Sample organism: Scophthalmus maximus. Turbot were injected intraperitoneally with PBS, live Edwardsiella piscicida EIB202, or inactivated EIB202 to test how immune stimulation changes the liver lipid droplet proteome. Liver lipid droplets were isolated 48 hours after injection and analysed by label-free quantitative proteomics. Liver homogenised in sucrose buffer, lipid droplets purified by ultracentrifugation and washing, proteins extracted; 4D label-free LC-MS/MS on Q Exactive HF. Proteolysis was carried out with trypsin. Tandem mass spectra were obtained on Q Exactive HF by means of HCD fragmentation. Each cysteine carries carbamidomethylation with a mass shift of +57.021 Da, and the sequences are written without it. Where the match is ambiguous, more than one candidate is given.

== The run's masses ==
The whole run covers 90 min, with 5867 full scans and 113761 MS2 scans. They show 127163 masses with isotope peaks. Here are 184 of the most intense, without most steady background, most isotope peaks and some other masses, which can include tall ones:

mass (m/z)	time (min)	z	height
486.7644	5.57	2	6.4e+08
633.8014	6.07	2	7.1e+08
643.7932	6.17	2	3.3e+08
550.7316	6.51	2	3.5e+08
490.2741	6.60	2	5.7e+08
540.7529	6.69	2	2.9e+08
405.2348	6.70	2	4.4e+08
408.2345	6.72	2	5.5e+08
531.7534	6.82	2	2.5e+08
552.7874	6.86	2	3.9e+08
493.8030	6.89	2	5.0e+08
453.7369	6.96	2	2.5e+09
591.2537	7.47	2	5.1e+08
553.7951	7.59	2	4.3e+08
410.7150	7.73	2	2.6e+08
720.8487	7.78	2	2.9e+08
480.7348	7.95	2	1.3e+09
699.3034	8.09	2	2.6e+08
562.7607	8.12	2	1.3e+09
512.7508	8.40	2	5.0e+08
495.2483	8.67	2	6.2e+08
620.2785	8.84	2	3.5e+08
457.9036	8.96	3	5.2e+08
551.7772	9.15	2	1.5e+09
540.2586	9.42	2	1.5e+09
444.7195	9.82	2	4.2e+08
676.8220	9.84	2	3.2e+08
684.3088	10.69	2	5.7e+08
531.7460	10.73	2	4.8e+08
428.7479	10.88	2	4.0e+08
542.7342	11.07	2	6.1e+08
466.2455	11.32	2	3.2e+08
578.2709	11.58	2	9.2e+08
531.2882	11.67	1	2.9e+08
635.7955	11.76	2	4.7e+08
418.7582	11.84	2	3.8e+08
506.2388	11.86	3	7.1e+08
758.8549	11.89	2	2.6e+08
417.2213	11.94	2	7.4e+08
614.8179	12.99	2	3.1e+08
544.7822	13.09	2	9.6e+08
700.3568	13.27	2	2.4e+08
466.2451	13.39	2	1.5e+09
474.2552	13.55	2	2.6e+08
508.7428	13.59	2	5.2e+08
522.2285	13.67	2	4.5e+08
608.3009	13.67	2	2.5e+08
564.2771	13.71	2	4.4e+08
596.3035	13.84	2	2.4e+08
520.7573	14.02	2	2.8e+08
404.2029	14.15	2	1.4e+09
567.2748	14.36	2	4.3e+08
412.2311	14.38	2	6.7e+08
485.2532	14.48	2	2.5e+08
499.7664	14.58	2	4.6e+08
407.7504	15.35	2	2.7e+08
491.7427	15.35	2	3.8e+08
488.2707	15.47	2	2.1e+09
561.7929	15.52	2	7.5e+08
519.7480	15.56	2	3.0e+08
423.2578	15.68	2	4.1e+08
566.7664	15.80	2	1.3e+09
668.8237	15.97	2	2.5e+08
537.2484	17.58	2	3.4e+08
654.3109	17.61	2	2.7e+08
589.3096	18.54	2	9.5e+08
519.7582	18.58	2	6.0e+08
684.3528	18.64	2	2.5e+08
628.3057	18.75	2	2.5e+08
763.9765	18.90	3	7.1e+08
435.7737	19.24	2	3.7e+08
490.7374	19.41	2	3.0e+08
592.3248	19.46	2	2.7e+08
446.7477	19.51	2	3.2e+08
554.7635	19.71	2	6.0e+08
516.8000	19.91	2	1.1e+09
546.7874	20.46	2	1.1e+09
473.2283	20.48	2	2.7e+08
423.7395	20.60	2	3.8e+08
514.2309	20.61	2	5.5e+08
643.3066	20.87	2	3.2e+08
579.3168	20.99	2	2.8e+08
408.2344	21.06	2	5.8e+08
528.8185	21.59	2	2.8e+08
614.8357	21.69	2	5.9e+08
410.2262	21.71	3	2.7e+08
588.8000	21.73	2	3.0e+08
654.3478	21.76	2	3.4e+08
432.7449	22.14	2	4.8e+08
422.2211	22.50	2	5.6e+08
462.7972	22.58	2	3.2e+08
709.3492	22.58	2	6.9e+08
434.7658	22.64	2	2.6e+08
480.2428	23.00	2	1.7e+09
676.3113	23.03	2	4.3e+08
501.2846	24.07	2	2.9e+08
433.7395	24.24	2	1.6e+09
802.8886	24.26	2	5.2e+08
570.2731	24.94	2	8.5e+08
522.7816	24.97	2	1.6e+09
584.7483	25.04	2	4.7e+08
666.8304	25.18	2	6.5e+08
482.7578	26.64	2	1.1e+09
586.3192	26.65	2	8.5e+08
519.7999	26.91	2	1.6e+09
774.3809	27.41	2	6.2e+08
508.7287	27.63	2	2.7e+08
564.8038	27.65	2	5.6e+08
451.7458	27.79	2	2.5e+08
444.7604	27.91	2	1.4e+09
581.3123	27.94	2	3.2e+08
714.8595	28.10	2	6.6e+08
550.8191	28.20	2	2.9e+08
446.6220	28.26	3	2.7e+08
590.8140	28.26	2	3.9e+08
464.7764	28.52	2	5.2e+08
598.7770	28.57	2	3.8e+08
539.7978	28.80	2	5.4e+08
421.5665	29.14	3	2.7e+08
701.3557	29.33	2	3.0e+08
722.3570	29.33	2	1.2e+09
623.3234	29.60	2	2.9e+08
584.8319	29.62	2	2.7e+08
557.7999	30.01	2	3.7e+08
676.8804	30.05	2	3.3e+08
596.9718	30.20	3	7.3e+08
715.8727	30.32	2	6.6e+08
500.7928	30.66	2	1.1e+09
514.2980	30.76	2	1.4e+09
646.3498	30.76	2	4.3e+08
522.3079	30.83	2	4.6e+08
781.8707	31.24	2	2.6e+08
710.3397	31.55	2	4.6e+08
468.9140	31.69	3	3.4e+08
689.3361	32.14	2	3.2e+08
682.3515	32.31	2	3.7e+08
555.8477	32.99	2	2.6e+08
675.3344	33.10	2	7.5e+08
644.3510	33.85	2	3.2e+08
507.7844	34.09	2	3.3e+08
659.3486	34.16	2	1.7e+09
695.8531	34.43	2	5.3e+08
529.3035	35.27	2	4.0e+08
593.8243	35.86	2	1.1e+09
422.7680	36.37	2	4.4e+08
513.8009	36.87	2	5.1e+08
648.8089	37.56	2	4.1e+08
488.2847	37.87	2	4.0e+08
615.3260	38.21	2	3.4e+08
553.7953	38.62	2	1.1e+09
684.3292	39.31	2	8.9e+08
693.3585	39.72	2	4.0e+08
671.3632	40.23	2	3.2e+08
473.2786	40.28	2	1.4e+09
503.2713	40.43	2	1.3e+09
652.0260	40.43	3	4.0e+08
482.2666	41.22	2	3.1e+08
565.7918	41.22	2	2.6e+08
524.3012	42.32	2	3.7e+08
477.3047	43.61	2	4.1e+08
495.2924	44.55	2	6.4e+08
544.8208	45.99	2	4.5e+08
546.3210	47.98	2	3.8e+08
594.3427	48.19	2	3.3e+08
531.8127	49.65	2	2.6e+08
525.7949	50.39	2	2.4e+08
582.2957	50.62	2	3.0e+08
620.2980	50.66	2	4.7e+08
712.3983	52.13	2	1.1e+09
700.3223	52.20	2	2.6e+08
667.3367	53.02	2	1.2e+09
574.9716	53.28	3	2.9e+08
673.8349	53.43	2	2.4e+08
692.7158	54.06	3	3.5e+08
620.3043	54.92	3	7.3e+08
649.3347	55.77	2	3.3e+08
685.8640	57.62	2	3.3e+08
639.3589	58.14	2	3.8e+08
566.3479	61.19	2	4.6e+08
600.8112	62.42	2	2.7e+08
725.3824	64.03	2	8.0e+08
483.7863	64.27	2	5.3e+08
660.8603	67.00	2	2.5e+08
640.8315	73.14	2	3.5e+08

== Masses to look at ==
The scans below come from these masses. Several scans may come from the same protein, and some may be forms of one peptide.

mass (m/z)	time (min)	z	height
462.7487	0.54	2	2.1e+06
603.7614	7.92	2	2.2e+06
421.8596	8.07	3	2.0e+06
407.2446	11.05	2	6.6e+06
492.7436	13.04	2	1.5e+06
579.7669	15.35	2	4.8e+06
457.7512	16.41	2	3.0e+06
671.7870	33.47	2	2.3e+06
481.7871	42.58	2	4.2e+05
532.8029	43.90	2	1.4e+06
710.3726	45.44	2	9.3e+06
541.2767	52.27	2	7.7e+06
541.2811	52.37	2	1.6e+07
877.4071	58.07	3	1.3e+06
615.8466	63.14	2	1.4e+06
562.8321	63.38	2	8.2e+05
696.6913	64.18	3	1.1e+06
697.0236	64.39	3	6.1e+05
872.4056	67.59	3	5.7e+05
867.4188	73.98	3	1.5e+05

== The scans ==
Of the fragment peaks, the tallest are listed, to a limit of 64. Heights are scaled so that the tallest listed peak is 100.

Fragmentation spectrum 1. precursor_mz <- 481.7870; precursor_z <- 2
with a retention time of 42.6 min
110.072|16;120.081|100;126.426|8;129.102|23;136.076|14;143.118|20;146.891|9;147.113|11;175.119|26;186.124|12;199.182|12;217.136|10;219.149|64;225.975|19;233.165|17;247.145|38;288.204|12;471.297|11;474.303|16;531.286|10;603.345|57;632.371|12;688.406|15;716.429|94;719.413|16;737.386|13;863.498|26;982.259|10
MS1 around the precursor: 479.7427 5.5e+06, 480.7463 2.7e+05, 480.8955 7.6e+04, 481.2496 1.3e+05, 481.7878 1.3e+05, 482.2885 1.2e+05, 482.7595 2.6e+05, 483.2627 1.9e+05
What each peak is:
120.08  imm(F)
175.12  y(1)
219.15  a(2)
247.15  b(2)
288.20  y(2)
474.30  y(4)
603.35  y(5)
716.43  y(6)
863.50  y(7)
Interpretation: VFIESVIR - very high, 99%

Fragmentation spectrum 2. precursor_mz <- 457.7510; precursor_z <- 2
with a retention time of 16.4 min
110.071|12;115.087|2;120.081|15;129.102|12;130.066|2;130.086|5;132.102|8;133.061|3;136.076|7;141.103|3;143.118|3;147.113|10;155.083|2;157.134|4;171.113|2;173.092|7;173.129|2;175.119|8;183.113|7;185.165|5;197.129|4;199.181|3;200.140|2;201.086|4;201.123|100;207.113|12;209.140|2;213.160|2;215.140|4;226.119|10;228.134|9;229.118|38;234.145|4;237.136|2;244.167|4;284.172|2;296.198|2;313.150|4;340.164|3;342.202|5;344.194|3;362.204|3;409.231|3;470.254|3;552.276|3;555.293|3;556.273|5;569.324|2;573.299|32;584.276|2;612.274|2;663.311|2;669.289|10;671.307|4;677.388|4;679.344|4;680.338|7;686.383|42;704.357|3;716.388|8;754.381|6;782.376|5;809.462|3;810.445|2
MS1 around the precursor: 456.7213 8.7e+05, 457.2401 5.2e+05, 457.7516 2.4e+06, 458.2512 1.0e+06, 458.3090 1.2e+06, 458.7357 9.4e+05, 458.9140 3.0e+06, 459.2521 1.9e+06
What each peak is:
129.10  y(1)-H2O
130.09  y(1)-NH3
147.11  y(1)
200.14  internal LN-CO
201.12  a(2)
226.12  internal PQ
228.13  internal LN
229.12  b(2)
234.15  y(2)
313.15  internal PQS
340.16  internal NPQ
342.20  b(3)
344.19  y(3)-H2O
362.20  y(3)
555.29  y(5)-H2O
556.27  y(5)-NH3
573.30  y(5)
686.38  y(6)
Interpretation: DLLNPQSK - high, 95%

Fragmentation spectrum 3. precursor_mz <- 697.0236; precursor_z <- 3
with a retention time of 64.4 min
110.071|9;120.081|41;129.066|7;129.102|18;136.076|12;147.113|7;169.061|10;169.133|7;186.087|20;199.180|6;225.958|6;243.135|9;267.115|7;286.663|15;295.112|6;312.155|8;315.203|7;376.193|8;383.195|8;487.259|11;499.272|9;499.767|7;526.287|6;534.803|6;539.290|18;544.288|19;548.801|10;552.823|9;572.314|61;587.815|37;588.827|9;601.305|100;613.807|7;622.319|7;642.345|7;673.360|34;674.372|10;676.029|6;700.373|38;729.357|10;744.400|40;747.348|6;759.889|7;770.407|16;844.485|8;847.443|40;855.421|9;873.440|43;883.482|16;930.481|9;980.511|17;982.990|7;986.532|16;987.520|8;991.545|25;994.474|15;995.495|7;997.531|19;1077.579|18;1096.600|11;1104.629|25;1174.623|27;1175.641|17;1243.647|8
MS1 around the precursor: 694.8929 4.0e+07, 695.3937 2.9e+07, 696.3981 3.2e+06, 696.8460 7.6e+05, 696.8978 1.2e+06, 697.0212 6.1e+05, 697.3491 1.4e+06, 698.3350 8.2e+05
What each peak is:
120.08  imm(F)
129.10  y(1)-H2O
147.11  y(1)
169.06  b(2)-NH3
186.09  b(2)
312.16  internal PVD
315.20  y(3)
383.20  internal PVDA
526.29  y(5)-NH3
539.29  y(10) 2+
587.82  y(11) 2+
980.51  y(9)
994.47  b(10)-NH3
1077.58  y(10)
1174.62  y(11)
Interpretation: GQPVDAFAQPPPGPWDIPAK with an M+1 precursor - high, 90%

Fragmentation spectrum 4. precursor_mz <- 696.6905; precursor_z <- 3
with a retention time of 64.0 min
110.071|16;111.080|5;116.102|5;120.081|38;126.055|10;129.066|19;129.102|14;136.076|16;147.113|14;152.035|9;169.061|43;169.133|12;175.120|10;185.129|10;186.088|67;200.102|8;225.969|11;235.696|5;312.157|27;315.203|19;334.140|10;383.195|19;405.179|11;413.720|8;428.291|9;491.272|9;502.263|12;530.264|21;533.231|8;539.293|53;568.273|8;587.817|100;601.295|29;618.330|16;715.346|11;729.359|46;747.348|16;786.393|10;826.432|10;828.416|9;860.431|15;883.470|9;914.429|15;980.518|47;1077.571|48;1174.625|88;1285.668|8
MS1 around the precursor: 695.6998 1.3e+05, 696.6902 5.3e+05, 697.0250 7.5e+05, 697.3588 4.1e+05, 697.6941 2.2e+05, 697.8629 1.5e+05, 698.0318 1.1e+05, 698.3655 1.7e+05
What each peak is:
120.08  imm(F)
129.10  y(1)-H2O
147.11  y(1)
169.06  b(2)-NH3
186.09  b(2)
200.10  internal AQ
312.16  internal PVD
315.20  y(3)
334.14  internal DAF
383.20  internal PVDA
405.18  internal DAFA
413.72  y(7) 2+
428.29  y(4)
530.26  internal PVDAF
539.29  y(10) 2+
568.27  b(6)
587.82  y(11) 2+
601.30  internal PVDAFA
715.35  b(7)
786.39  b(8)
826.43  y(7)
883.47  y(8)
914.43  b(9)
980.52  y(9)
1077.57  y(10)
1174.63  y(11)
1285.67  y(12)-NH3
Interpretation: GQPVDAFAQPPPGPWDIPAK - very high, 99%

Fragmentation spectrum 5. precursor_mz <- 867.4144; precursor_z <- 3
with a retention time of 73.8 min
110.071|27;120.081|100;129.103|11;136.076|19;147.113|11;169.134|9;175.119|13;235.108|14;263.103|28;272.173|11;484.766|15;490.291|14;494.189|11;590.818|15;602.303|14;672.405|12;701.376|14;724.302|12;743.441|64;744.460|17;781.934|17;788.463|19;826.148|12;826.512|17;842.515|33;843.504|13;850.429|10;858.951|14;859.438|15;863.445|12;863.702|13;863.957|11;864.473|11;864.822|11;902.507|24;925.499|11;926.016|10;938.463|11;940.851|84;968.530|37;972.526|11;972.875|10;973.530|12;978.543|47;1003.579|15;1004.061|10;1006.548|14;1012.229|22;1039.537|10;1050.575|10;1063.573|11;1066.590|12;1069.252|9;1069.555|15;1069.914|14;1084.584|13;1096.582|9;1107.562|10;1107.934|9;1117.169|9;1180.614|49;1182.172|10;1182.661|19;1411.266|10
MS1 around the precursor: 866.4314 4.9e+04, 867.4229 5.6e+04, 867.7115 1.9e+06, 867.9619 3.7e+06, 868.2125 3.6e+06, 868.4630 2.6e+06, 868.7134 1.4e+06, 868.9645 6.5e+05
What each peak is:
120.08  imm(F)
136.08  imm(Y)
175.12  y(1)
484.77  y(9) 2+
494.19  b(4)
590.82  y(11) 2+
602.30  y(5)
701.38  y(6)
724.30  b(6)
968.53  y(9)
1180.61  y(11)
Interpretation: DSQYMVYPVMGFPDPAVVNNAQR with an M+2 precursor - high, 90%

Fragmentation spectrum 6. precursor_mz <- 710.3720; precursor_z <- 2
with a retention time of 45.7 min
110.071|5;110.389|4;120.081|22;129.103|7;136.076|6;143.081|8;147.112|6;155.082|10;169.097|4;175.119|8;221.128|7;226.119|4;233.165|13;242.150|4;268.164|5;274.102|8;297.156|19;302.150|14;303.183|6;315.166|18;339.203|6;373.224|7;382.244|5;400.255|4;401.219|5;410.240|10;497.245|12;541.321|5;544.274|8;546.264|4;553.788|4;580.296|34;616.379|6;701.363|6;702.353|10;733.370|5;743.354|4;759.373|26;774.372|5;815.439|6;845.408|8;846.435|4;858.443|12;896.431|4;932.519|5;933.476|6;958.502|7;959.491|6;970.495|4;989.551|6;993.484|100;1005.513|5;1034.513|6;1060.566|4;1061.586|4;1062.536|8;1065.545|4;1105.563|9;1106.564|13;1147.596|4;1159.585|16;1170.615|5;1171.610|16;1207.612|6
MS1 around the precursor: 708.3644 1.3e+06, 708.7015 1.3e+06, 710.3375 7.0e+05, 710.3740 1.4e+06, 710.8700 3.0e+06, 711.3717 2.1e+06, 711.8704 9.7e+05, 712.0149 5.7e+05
What each peak is:
120.08  imm(F)
175.12  y(1)
233.17  a(2)
268.16  internal IPG
302.15  internal PGF
401.22  internal PGFV
546.26  y(5)
580.30  y(12) 2+
701.36  parent-H2O 2+
702.35  y(7)
759.37  y(8)
858.44  y(9)
1005.51  y(10)
1062.54  y(11)
1159.59  y(12)
Interpretation: FIPGFVGGVQDGAR - very high, 99%

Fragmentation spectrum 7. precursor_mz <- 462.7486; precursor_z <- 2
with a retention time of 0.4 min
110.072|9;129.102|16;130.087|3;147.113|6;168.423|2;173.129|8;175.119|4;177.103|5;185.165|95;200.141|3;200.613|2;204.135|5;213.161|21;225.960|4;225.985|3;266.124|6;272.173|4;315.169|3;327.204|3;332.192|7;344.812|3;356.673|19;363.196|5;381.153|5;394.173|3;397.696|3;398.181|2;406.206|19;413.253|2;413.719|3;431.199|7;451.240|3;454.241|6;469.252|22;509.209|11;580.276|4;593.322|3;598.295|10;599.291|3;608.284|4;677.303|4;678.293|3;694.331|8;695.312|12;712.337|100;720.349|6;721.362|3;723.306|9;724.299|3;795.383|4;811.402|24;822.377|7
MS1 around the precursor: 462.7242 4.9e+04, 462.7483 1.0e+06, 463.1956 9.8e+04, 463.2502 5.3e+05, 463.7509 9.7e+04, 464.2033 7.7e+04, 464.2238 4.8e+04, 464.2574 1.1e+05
What each peak is:
110.07  imm(H)
129.10  y(1)-H2O
130.09  y(1)-NH3
147.11  y(1)
185.17  a(2)
204.14  y(2)
213.16  b(2)
266.12  internal HQ
315.17  y(3)-NH3
327.20  b(3)
332.19  y(3)
356.67  y(6) 2+
381.15  internal NEH
397.70  y(7)-NH3 2+
406.21  y(7) 2+
451.24  y(4)-H2O
469.25  y(4)
509.21  internal NEHQ
598.30  y(5)
694.33  y(6)-H2O
695.31  y(6)-NH3
712.34  y(6)
721.36  b(6)
811.40  y(7)
Interpretation: LVNEHQGK - very high, 99%

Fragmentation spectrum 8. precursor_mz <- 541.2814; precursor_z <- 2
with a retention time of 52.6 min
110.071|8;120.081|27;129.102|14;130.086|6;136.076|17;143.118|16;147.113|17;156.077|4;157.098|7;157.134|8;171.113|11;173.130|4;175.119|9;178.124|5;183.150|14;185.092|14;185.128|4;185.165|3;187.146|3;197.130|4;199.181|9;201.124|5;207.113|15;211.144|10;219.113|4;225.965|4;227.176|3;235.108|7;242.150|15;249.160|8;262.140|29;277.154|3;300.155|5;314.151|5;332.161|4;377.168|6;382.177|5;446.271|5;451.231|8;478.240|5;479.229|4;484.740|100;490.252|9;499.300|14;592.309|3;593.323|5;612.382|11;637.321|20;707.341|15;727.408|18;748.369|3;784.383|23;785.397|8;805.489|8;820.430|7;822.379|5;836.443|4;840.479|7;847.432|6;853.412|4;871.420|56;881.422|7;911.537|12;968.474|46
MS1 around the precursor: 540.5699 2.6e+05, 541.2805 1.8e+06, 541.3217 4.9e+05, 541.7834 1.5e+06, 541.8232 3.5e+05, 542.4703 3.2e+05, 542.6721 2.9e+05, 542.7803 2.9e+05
What each peak is:
120.08  imm(F)
129.10  y(1)-H2O
130.09  y(1)-NH3
147.11  y(1)
157.10  internal PS-CO
183.15  a(2)
185.09  internal PS
207.11  internal SF-CO
211.14  b(2)
235.11  internal SF
262.14  y(2)
314.15  internal PSF-H2O
332.16  internal PSF
377.17  y(3)
382.18  internal SFF
479.23  internal PSFF
484.74  y(8) 2+
490.25  y(4)
592.31  b(5)
637.32  y(5)
707.34  internal PSFFLD
784.38  y(6)
820.43  b(7)
853.41  y(7)-H2O
871.42  y(7)
968.47  y(8)
Interpretation: IPSFFLDDK - very high, 99%
Likely co-fragmented peptide: AVAIDLPGLGR, 2+, precursor 541.32. Ions: b(2) 171.11, y(1) 175.12, b(3) 242.15, y(5) 499.30, y(6) 612.38, y(7) 727.41, y(9) 911.54

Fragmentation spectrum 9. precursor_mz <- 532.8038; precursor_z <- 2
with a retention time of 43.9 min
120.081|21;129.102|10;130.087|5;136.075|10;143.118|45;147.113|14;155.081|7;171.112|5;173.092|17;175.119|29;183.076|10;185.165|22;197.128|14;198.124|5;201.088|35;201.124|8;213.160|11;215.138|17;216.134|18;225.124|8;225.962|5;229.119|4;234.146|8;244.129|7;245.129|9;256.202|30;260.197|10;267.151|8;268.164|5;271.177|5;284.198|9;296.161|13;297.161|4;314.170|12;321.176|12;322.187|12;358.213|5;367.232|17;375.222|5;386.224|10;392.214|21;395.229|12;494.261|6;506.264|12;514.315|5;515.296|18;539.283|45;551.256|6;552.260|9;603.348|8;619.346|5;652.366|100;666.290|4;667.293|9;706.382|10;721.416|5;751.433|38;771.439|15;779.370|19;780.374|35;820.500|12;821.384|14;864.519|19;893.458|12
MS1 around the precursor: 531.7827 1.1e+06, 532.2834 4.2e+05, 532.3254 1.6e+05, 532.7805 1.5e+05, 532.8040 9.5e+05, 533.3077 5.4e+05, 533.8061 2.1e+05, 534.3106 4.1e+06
What each peak is:
120.08  imm(F)
129.10  y(1)-H2O
130.09  y(1)-NH3
147.11  y(1)
173.09  a(2)
183.08  b(2)-H2O
185.17  internal LV-CO
201.09  b(2)
213.16  internal LV
216.13  y(2)-H2O
234.15  y(2)
284.20  internal ALV
296.16  b(3)-H2O
314.17  b(3)
321.18  y(3)
392.21  y(4)
395.23  b(4)-H2O
539.28  y(5)
652.37  y(6)
751.43  y(7)
864.52  y(8)
Interpretation: EALVLFASSK - very high, 99%
Likely co-fragmented peptide: ELDSLMDIK, 2+, precursor 532.27. Ions: y(2) 260.20, y(3) 375.22, y(4) 506.26, y(5) 619.35, y(6) 706.38

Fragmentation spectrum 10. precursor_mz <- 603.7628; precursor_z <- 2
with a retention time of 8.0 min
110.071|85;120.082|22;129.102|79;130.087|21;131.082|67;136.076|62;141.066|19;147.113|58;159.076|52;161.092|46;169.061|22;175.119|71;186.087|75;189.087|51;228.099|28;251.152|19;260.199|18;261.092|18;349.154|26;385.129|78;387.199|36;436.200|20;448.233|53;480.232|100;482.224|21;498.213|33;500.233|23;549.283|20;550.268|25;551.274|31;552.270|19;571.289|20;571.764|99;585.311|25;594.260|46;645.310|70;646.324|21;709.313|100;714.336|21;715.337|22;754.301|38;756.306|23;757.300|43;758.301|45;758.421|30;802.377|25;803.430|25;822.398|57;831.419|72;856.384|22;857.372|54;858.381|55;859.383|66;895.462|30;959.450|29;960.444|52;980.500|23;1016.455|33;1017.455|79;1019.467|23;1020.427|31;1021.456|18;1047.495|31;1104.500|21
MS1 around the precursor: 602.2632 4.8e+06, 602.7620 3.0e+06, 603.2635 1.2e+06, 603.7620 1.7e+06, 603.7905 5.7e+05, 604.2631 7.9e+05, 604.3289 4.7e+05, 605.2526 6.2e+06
What each peak is:
110.07  imm(H)
175.12  y(1)
385.13  b(3)
436.20  y(4)
448.23  y(8)-CH4SO 2+
480.23  y(8) 2+
498.21  b(4)
549.28  y(5)
571.76  parent-CH4SO 2+
709.31  y(6)
822.40  y(7)
895.46  y(8)-CH4SO
959.45  y(8)
Interpretation: SCHICLGM(ox)GR - very high, 99%

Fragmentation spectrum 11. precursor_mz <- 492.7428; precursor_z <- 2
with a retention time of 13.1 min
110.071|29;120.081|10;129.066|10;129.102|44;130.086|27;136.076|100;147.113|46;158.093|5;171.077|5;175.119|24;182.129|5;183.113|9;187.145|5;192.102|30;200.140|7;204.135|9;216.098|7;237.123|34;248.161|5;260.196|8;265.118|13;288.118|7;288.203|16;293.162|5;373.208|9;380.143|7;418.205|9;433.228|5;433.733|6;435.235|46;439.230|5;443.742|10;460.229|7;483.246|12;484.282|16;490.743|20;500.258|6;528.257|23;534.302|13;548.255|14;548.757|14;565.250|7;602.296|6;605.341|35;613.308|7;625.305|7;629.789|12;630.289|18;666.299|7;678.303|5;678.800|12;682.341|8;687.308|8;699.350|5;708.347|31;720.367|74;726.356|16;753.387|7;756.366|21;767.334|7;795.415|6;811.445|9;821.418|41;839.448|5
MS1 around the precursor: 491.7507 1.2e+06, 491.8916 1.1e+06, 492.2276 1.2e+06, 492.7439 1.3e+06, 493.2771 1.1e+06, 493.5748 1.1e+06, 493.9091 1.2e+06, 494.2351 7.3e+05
What each peak is:
136.08  imm(Y)
158.09  y(1)-NH3
175.12  y(1)
237.12  a(2)
265.12  b(2)
288.12  internal TDA
380.14  b(3)
418.21  y(3)-NH3
435.24  y(3)
534.30  y(4)
605.34  y(5)
720.37  y(6)
821.42  y(7)
Interpretation: YTDAVPYR - very high, 99%

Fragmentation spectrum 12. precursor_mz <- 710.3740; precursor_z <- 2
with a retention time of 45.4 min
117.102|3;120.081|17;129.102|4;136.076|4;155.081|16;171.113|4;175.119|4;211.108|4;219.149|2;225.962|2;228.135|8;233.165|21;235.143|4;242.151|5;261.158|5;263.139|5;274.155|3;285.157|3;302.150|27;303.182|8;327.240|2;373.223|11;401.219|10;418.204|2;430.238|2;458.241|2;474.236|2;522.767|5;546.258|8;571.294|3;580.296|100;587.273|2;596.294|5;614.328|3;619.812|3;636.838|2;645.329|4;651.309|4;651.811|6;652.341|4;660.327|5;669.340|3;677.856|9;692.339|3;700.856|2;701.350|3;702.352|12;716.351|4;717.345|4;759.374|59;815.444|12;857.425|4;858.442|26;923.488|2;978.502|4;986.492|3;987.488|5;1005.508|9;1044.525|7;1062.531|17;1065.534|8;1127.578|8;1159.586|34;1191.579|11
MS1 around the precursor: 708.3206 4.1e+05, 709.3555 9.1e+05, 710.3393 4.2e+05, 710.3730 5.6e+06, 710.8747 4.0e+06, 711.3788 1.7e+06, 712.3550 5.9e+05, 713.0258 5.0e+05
Same precursor as scan 6 and at about the same time. Shared peaks include scan 6's y(5), y(7), y(8), y(9), y(10), y(11), y(12) and y(12) 2+.
What each peak is:
120.08  imm(F)
155.08  internal PG
175.12  y(1)
228.14  internal VQ
233.17  a(2)
261.16  b(2)
285.16  internal GVQ
302.15  internal PGF
401.22  internal PGFV
418.20  y(4)
458.24  internal PGFVG
522.77  y(11)-H2O 2+
546.26  y(5)
571.29  y(12)-H2O 2+
580.30  y(12) 2+
636.84  y(13) 2+
645.33  y(6)
702.35  y(7)
759.37  y(8)
858.44  y(9)
1005.51  y(10)
1044.53  y(11)-H2O
1062.53  y(11)
1159.59  y(12)
Interpretation: FIPGFVGGVQDGAR - very high, 99%
Likely co-fragmented peptide: LGAISYPQGLAMAK, 2+, precursor 710.39. Ions: b(2) 171.11, b(3) 242.15, y(8) 815.44, y(9) 978.50, y(10) 1065.53

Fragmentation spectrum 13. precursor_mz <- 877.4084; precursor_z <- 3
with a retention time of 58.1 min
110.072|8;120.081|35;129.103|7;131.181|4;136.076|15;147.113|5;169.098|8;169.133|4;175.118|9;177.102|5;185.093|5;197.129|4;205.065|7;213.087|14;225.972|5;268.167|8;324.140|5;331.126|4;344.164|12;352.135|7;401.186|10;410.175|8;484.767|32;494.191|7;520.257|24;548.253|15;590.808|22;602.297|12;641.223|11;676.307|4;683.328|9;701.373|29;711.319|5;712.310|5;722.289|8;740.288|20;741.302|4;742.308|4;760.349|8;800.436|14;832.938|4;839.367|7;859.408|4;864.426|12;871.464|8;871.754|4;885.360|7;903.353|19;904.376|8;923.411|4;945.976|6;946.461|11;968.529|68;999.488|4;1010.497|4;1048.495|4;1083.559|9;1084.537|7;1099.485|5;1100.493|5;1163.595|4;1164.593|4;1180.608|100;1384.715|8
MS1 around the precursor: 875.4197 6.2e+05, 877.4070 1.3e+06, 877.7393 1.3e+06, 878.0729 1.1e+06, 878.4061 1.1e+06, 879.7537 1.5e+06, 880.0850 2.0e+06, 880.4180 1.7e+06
What each peak is:
120.08  imm(F)
136.08  imm(Y)
169.10  internal PA
169.13  internal PV-CO
175.12  y(1)
185.09  internal PD-CO
197.13  internal PV
205.07  internal M(ox)G
213.09  internal PD
268.17  internal PAV
331.13  b(3)
344.16  internal PVM(ox)
352.14  internal M(ox)GF
401.19  internal PVM(ox)G
410.18  internal YM(ox)V
484.77  y(9) 2+
494.19  b(4)
548.25  internal PVM(ox)GF
590.81  y(11) 2+
602.30  y(5)
641.22  b(5)
701.37  y(6)
722.29  b(6)-H2O
740.29  b(6)
800.44  y(7)
864.43  y(16) 2+
871.46  y(8)
885.36  b(7)-H2O
903.35  b(7)
945.98  y(17) 2+
968.53  y(9)
1083.56  y(10)
1099.49  b(9)
1100.49  b(9) M+1
1163.60  y(11)-NH3
1164.59  y(11)-NH3 M+1
1180.61  y(11)
1384.72  y(13)
Interpretation: DSQYM(ox)VYPVM(ox)GFPDPAVVNNAQR - very high, 99%

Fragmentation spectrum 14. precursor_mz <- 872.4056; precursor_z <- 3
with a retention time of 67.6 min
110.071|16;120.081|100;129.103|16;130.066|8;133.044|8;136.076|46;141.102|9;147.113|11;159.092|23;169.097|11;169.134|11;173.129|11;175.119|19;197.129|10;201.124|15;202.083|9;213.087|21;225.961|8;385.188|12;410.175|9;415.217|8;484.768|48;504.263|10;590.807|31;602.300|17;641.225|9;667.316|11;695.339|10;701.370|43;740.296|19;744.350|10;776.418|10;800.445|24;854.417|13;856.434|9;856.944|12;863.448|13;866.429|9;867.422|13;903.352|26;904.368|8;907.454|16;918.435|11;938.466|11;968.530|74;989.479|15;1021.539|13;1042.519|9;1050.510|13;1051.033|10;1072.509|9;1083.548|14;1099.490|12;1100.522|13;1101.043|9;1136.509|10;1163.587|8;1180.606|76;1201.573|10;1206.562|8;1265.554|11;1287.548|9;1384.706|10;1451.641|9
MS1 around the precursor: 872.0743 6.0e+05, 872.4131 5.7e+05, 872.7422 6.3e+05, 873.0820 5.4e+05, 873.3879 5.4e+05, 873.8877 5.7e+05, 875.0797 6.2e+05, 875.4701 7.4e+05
What each peak is:
120.08  imm(F)
136.08  imm(Y)
141.10  internal PA-CO
169.10  internal PA
169.13  internal PV-CO
175.12  y(1)
197.13  internal PV
213.09  internal PD
385.19  internal PVMG
410.18  internal YM(ox)V
484.77  y(9) 2+
590.81  y(11) 2+
602.30  y(5)
641.23  b(5)
701.37  y(6)
740.30  b(6)
800.45  y(7)
856.43  y(16) 2+
903.35  b(7)
968.53  y(9)
1083.55  y(10)
1099.49  b(9)
1163.59  y(11)-NH3
1180.61  y(11)
1287.55  b(11)
1384.71  y(13)
Interpretation: DSQYM(ox)VYPVMGFPDPAVVNNAQR with an M+1 precursor - very high, 99%

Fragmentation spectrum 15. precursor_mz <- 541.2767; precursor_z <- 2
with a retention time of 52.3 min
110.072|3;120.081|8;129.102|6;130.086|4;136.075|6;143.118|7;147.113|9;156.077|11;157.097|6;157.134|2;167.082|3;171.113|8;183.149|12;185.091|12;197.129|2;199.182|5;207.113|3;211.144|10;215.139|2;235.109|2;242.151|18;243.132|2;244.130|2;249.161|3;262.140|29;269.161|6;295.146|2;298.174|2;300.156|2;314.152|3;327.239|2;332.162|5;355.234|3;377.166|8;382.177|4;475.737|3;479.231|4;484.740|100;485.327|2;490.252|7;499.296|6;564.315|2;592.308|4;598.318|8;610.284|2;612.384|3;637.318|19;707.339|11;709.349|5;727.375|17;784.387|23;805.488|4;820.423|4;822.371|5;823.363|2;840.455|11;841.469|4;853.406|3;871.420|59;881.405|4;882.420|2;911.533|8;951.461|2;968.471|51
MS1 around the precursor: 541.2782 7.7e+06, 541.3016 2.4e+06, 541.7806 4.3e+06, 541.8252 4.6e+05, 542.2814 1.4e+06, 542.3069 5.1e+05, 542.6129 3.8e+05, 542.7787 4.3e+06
The same precursor as scan 8 and at about the same time. Recurring here: that scan's y(2), y(3), y(4), y(5), y(6), y(7), y(8) and y(8) 2+.
What each peak is:
120.08  imm(F)
129.10  y(1)-H2O
130.09  y(1)-NH3
147.11  y(1)
157.10  internal PS-CO
167.08  internal PS-H2O
183.15  a(2)
185.09  internal PS
207.11  internal SF-CO
211.14  b(2)
235.11  internal SF
244.13  y(2)-H2O
262.14  y(2)
295.15  internal FF
298.17  b(3)
314.15  internal PSF-H2O
332.16  internal PSF
377.17  y(3)
382.18  internal SFF
475.74  y(8)-H2O 2+
479.23  internal PSFF
484.74  y(8) 2+
490.25  y(4)
564.32  a(5)
592.31  b(5)
637.32  y(5)
707.34  internal PSFFLD
784.39  y(6)
820.42  b(7)
853.41  y(7)-H2O
871.42  y(7)
968.47  y(8)
Interpretation: IPSFFLDDK - high, 90%
Likely co-fragmented peptide: AVAIDLPGLGR, 2+, precursor 541.32. Ions: b(2) 171.11, b(3) 242.15, b(4) 355.23, y(5) 499.30, y(6) 612.38, y(9) 911.53

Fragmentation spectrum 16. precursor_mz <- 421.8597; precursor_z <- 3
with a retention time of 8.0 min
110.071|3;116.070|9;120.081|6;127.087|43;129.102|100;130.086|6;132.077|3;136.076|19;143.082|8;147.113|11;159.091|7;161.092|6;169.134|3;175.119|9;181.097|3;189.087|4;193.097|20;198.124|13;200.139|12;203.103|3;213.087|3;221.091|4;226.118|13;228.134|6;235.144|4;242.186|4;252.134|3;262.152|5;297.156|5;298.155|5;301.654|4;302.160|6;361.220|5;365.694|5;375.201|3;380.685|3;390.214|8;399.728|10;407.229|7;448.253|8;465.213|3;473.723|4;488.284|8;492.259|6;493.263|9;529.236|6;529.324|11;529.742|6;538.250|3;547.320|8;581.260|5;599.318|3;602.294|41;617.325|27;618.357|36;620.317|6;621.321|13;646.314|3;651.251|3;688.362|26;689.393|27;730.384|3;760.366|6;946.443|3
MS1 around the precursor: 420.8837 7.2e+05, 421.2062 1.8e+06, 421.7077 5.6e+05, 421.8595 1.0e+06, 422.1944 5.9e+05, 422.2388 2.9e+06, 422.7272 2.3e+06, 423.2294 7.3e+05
What each peak is:
110.07  imm(H)
129.10  y(1)-H2O
130.09  y(1)-NH3
136.08  imm(Y)
147.11  y(1)
159.09  imm(W)
161.09  a(2)
189.09  b(2)
380.69  y(6) 2+
407.23  y(3)
465.21  y(7)-NH3 2+
473.72  y(7) 2+
529.24  y(8)-H2O 2+
529.74  y(8)-H2O 2+ M+1
538.25  y(8) 2+
760.37  y(6)
946.44  y(7)
Interpretation: STEWSHEPYK - high, 90%

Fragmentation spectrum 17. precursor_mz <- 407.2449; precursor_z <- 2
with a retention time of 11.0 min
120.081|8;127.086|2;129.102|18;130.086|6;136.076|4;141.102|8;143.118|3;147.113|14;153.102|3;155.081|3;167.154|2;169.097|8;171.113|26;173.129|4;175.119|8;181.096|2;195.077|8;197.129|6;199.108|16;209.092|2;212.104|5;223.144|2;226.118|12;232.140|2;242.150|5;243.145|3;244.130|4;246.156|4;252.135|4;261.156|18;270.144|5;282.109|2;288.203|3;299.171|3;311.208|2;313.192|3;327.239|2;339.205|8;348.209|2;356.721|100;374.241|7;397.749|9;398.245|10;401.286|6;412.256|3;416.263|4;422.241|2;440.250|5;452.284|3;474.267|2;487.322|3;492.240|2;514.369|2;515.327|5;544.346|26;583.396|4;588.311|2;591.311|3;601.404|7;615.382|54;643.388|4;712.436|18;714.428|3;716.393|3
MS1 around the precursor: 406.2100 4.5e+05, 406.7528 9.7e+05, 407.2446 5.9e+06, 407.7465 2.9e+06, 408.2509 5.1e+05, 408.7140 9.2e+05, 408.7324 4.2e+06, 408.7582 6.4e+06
What each peak is:
129.10  y(1)-H2O
130.09  y(1)-NH3
141.10  internal PA-CO
147.11  y(1)
169.10  internal PA
171.11  a(2)
181.10  b(2)-H2O
199.11  b(2)
226.12  internal PAG
242.15  a(3)
243.15  y(2)-H2O
244.13  y(2)-NH3
252.14  b(3)-H2O
261.16  y(2)
270.14  b(3)
339.21  internal PAGL
348.21  y(7)-NH3 2+
356.72  y(7) 2+
374.24  y(3)
412.26  a(5)
422.24  b(5)-H2O
440.25  b(5)
452.28  internal PAGLI
487.32  y(4)
544.35  y(5)
615.38  y(6)
712.44  y(7)
Interpretation: TPAGLINK - very high, 99%

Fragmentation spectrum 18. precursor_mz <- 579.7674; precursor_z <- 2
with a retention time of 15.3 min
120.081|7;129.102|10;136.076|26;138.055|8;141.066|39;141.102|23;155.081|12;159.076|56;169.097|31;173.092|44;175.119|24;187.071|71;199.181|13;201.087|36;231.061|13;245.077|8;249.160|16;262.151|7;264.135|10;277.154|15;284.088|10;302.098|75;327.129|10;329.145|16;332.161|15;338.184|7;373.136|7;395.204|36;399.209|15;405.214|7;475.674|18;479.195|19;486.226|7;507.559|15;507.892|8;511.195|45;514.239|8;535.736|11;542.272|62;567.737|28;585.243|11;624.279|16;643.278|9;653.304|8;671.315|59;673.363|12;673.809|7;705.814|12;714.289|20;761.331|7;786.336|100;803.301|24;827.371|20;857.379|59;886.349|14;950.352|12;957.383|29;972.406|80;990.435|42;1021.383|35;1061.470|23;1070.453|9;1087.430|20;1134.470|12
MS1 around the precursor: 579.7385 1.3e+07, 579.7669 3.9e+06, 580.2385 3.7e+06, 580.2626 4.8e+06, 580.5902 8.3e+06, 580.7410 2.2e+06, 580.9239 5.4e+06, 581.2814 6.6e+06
What each peak is:
136.08  imm(Y)
141.10  a(2)
169.10  b(2)
175.12  y(1)
332.16  b(3)
338.18  y(2)
585.24  y(4)
714.29  y(5)
827.37  y(6)
990.44  y(7)
1061.47  y(8)
Interpretation: PAYIECSYR - very high, 99%

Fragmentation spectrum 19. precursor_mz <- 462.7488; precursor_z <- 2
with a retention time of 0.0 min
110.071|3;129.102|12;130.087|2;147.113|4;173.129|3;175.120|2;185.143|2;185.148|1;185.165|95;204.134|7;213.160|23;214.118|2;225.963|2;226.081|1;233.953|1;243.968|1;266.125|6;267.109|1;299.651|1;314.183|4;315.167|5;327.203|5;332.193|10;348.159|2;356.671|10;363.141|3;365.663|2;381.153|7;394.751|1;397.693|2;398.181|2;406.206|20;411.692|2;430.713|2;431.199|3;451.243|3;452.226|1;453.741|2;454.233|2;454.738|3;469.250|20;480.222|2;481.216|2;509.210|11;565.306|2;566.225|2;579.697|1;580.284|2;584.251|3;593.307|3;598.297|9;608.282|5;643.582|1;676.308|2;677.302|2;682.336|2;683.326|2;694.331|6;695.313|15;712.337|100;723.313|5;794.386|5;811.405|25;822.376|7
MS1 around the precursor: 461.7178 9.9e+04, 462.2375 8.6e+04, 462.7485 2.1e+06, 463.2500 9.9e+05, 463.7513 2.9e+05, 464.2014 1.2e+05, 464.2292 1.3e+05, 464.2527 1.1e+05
The same precursor as scan 7 and at about the same time. Recurring here: scan 7's y(2), y(3), y(4), y(5), y(6), y(6) 2+, y(7) and y(7) 2+.
What each peak is:
110.07  imm(H)
129.10  y(1)-H2O
130.09  y(1)-NH3
147.11  y(1)
185.17  a(2)
204.13  y(2)
213.16  b(2)
214.12  internal VN
266.13  internal HQ
267.11  internal EH
299.65  y(5) 2+
314.18  y(3)-H2O
315.17  y(3)-NH3
327.20  b(3)
332.19  y(3)
348.16  y(6)-NH3 2+
356.67  y(6) 2+
363.14  internal NEH-H2O
381.15  internal NEH
397.69  y(7)-NH3 2+
406.21  y(7) 2+
451.24  y(4)-H2O
452.23  y(4)-NH3
453.74  parent-H2O 2+
454.23  parent-NH3 2+
469.25  y(4)
480.22  internal VNEH
509.21  internal NEHQ
565.31  a(5)
580.28  y(5)-H2O
593.31  b(5)
598.30  y(5)
694.33  y(6)-H2O
695.31  y(6)-NH3
712.34  y(6)
794.39  y(7)-NH3
811.41  y(7)
Interpretation: LVNEHQGK - very high, 99%

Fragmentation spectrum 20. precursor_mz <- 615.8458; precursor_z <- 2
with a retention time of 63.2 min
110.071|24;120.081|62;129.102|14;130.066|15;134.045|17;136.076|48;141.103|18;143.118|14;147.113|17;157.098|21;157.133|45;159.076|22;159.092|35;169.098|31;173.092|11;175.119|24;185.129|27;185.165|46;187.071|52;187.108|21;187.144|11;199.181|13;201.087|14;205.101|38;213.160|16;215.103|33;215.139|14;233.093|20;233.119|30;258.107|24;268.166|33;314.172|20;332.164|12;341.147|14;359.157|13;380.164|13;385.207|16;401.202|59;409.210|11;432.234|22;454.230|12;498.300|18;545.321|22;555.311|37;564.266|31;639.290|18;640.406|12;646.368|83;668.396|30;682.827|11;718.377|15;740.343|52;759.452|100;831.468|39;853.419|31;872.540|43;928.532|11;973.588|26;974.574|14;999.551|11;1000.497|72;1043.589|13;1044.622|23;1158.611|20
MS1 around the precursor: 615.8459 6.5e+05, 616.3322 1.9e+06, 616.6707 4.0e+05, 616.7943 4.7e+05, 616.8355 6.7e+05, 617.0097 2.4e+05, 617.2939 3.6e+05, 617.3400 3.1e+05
What each peak is:
159.08  a(2)
159.09  imm(W)
175.12  y(1)
187.07  b(2)
258.11  b(3)
341.15  b(4)-H2O
359.16  b(4)
432.23  y(3)
454.23  b(5)-H2O
545.32  y(4)
646.37  y(5)
759.45  y(6)
872.54  y(7)
973.59  y(8)
1044.62  y(9)
Interpretation: GEATLLTIWAR - very high, 99%

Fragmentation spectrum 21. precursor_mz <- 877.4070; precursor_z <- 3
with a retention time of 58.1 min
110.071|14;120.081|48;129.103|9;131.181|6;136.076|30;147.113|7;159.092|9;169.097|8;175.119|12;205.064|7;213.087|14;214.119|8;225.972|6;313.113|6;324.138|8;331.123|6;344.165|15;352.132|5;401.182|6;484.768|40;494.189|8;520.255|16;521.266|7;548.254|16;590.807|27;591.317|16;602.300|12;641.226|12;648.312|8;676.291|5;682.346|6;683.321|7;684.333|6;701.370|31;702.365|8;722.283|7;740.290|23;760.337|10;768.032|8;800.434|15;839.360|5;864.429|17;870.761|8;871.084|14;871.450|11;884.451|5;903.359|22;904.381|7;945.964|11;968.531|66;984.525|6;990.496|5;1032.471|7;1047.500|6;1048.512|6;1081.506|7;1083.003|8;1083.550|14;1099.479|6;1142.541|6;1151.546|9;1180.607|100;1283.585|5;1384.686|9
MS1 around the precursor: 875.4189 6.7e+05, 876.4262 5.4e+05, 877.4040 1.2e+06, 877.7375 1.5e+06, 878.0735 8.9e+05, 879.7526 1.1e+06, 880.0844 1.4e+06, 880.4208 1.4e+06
The same precursor as scan 13 and at about the same time. The peaks in common include scan 13's y(9), y(9) 2+, y(10), y(11), y(11) 2+, y(13), y(16) 2+ and y(17) 2+.
What each peak is:
120.08  imm(F)
136.08  imm(Y)
169.10  internal PA
175.12  y(1)
205.06  internal M(ox)G
213.09  internal PD
214.12  internal VN
313.11  b(3)-H2O
331.12  b(3)
344.17  internal PVM(ox)
352.13  internal M(ox)GF
401.18  internal PVM(ox)G
484.77  y(9) 2+
494.19  b(4)
548.25  internal PVM(ox)GF
590.81  y(11) 2+
602.30  y(5)
641.23  b(5)
676.29  b(6)-CH4SO
684.33  y(6)-NH3
701.37  y(6)
722.28  b(6)-H2O
740.29  b(6)
800.43  y(7)
839.36  b(7)-CH4SO
864.43  y(16) 2+
903.36  b(7)
945.96  y(17) 2+
968.53  y(9)
1083.55  y(10)
1099.48  b(9)
1180.61  y(11)
1384.69  y(13)
Interpretation: DSQYM(ox)VYPVM(ox)GFPDPAVVNNAQR - very high, 99%

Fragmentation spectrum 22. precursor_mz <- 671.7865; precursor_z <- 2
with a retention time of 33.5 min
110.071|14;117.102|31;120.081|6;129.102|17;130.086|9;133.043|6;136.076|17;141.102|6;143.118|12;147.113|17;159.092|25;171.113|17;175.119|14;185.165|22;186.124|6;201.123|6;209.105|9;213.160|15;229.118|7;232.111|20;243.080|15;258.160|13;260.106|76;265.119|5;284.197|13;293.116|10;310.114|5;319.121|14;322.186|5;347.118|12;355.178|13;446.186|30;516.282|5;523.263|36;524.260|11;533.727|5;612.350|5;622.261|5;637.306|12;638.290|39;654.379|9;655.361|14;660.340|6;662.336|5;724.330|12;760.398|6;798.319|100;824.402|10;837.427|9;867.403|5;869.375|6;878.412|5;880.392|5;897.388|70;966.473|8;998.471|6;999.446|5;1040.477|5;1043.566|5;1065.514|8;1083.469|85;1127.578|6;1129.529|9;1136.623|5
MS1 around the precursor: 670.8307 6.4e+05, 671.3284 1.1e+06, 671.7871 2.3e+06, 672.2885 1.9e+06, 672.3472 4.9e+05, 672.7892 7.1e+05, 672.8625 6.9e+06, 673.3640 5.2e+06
What each peak is:
120.08  imm(F)
133.04  imm(C(cam))
159.09  imm(W)
175.12  y(1)
232.11  a(2)
260.11  b(2)
319.12  internal CW-CO
322.19  y(2)
347.12  internal CW
446.19  b(3)
523.26  y(5)
533.73  y(9)-NH3 2+
638.29  y(6)
798.32  y(7)
897.39  y(8)
1083.47  y(9)
Interpretation: VCWVCN(deam)GSGFR - very high, 99%

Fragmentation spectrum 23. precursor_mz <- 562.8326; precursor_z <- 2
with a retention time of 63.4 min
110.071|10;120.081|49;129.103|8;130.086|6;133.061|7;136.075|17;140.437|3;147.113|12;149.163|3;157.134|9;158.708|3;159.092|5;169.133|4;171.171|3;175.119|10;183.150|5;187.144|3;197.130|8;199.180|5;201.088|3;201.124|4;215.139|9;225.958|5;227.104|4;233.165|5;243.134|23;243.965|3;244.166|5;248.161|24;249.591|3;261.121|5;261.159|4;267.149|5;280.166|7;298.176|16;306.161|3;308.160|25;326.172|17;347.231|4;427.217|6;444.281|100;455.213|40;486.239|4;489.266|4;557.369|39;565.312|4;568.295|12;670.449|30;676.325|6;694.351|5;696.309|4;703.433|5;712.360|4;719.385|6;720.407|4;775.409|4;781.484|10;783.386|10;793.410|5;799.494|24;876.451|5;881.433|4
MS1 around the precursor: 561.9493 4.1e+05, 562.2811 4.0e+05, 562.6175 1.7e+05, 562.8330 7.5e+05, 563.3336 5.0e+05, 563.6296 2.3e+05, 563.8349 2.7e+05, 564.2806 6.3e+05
What each peak is:
129.10  y(1)-H2O
130.09  y(1)-NH3
147.11  y(1)
169.13  internal PV-CO
187.14  internal TI-CO
197.13  internal PV
201.12  internal VT
215.14  internal TI
243.13  internal IE
248.16  y(2)
298.18  a(3)
308.16  b(3)-H2O
326.17  b(3)
347.23  y(3)
427.22  a(4)
444.28  y(4)
455.21  b(4)
557.37  y(5)
568.30  b(5)
670.45  y(6)
781.48  y(7)-H2O
799.49  y(7)
Interpretation: (pyro)-QTIELIPVTK - very high, 99%

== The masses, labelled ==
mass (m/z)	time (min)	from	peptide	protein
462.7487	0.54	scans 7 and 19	LVNEHQGK	Dedicator of cytokinesis protein 3-like (A0A6A4SVN8)
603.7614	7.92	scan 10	SCHICLGM(ox)GR	Dedicator of cytokinesis protein 3-like (A0A6A4SVN8)
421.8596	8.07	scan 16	STEWSHEPYK	Dedicator of cytokinesis protein 3-like (A0A6A4SVN8)
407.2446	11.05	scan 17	TPAGLINK	dhcr7
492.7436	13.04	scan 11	YTDAVPYR	dhcr7
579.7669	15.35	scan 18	PAYIECSYR	dhcr7
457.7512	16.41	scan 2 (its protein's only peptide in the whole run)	DLLNPQSK	pecr (rests on one peptide)
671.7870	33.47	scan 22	VCWVCN(deam)GSGFR	Dedicator of cytokinesis protein 3-like (A0A6A4SVN8)
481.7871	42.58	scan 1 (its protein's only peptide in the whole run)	VFIESVIR	Putative GC-rich sequence DNA-binding factor 2-like (A0A2U9BD94) (rests on one peptide)
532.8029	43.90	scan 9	EALVLFASSK	Dedicator of cytokinesis protein 3-like (A0A6A4SVN8)
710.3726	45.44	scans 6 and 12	FIPGFVGGVQDGAR	dhcr7
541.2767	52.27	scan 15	IPSFFLDDK	Dedicator of cytokinesis protein 3-like (A0A6A4SVN8)
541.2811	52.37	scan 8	IPSFFLDDK	Dedicator of cytokinesis protein 3-like (A0A6A4SVN8)
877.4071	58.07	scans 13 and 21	DSQYM(ox)VYPVM(ox)GFPDPAVVNNAQR	Dedicator of cytokinesis protein 3-like (A0A6A4SVN8)
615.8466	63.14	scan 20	GEATLLTIWAR	dhcr7
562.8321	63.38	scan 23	(pyro)-QTIELIPVTK	Dedicator of cytokinesis protein 3-like (A0A6A4SVN8)
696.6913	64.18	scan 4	GQPVDAFAQPPPGPWDIPAK	Dedicator of cytokinesis protein 3-like (A0A6A4SVN8)
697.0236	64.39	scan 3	GQPVDAFAQPPPGPWDIPAK with an M+1 precursor	Dedicator of cytokinesis protein 3-like (A0A6A4SVN8)
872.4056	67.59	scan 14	DSQYM(ox)VYPVMGFPDPAVVNNAQR with an M+1 precursor	Dedicator of cytokinesis protein 3-like (A0A6A4SVN8)
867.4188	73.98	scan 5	DSQYMVYPVMGFPDPAVVNNAQR with an M+2 precursor	Dedicator of cytokinesis protein 3-like (A0A6A4SVN8)

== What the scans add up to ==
- Scans 3, 4, 5, 7, 8, 9, 10, 13, 14, 15, 16, 19, 21, 22 and 23: 9 peptides of Dedicator of cytokinesis protein 3-like (F2P81_011470, A0A6A4SVN8). These scans cover residues 104-113, 147-185, 198-207, 220-230, 308-338 and 350-359 of its 2743 residues.
- Scans 6, 11, 12, 17, 18 and 20: 5 peptides of 7-dehydrocholesterol reductase (dhcr7, A0A8D3ANI2). These scans cover residues 134-144, 177-198, 431-439 and 518-525 of its 531 residues.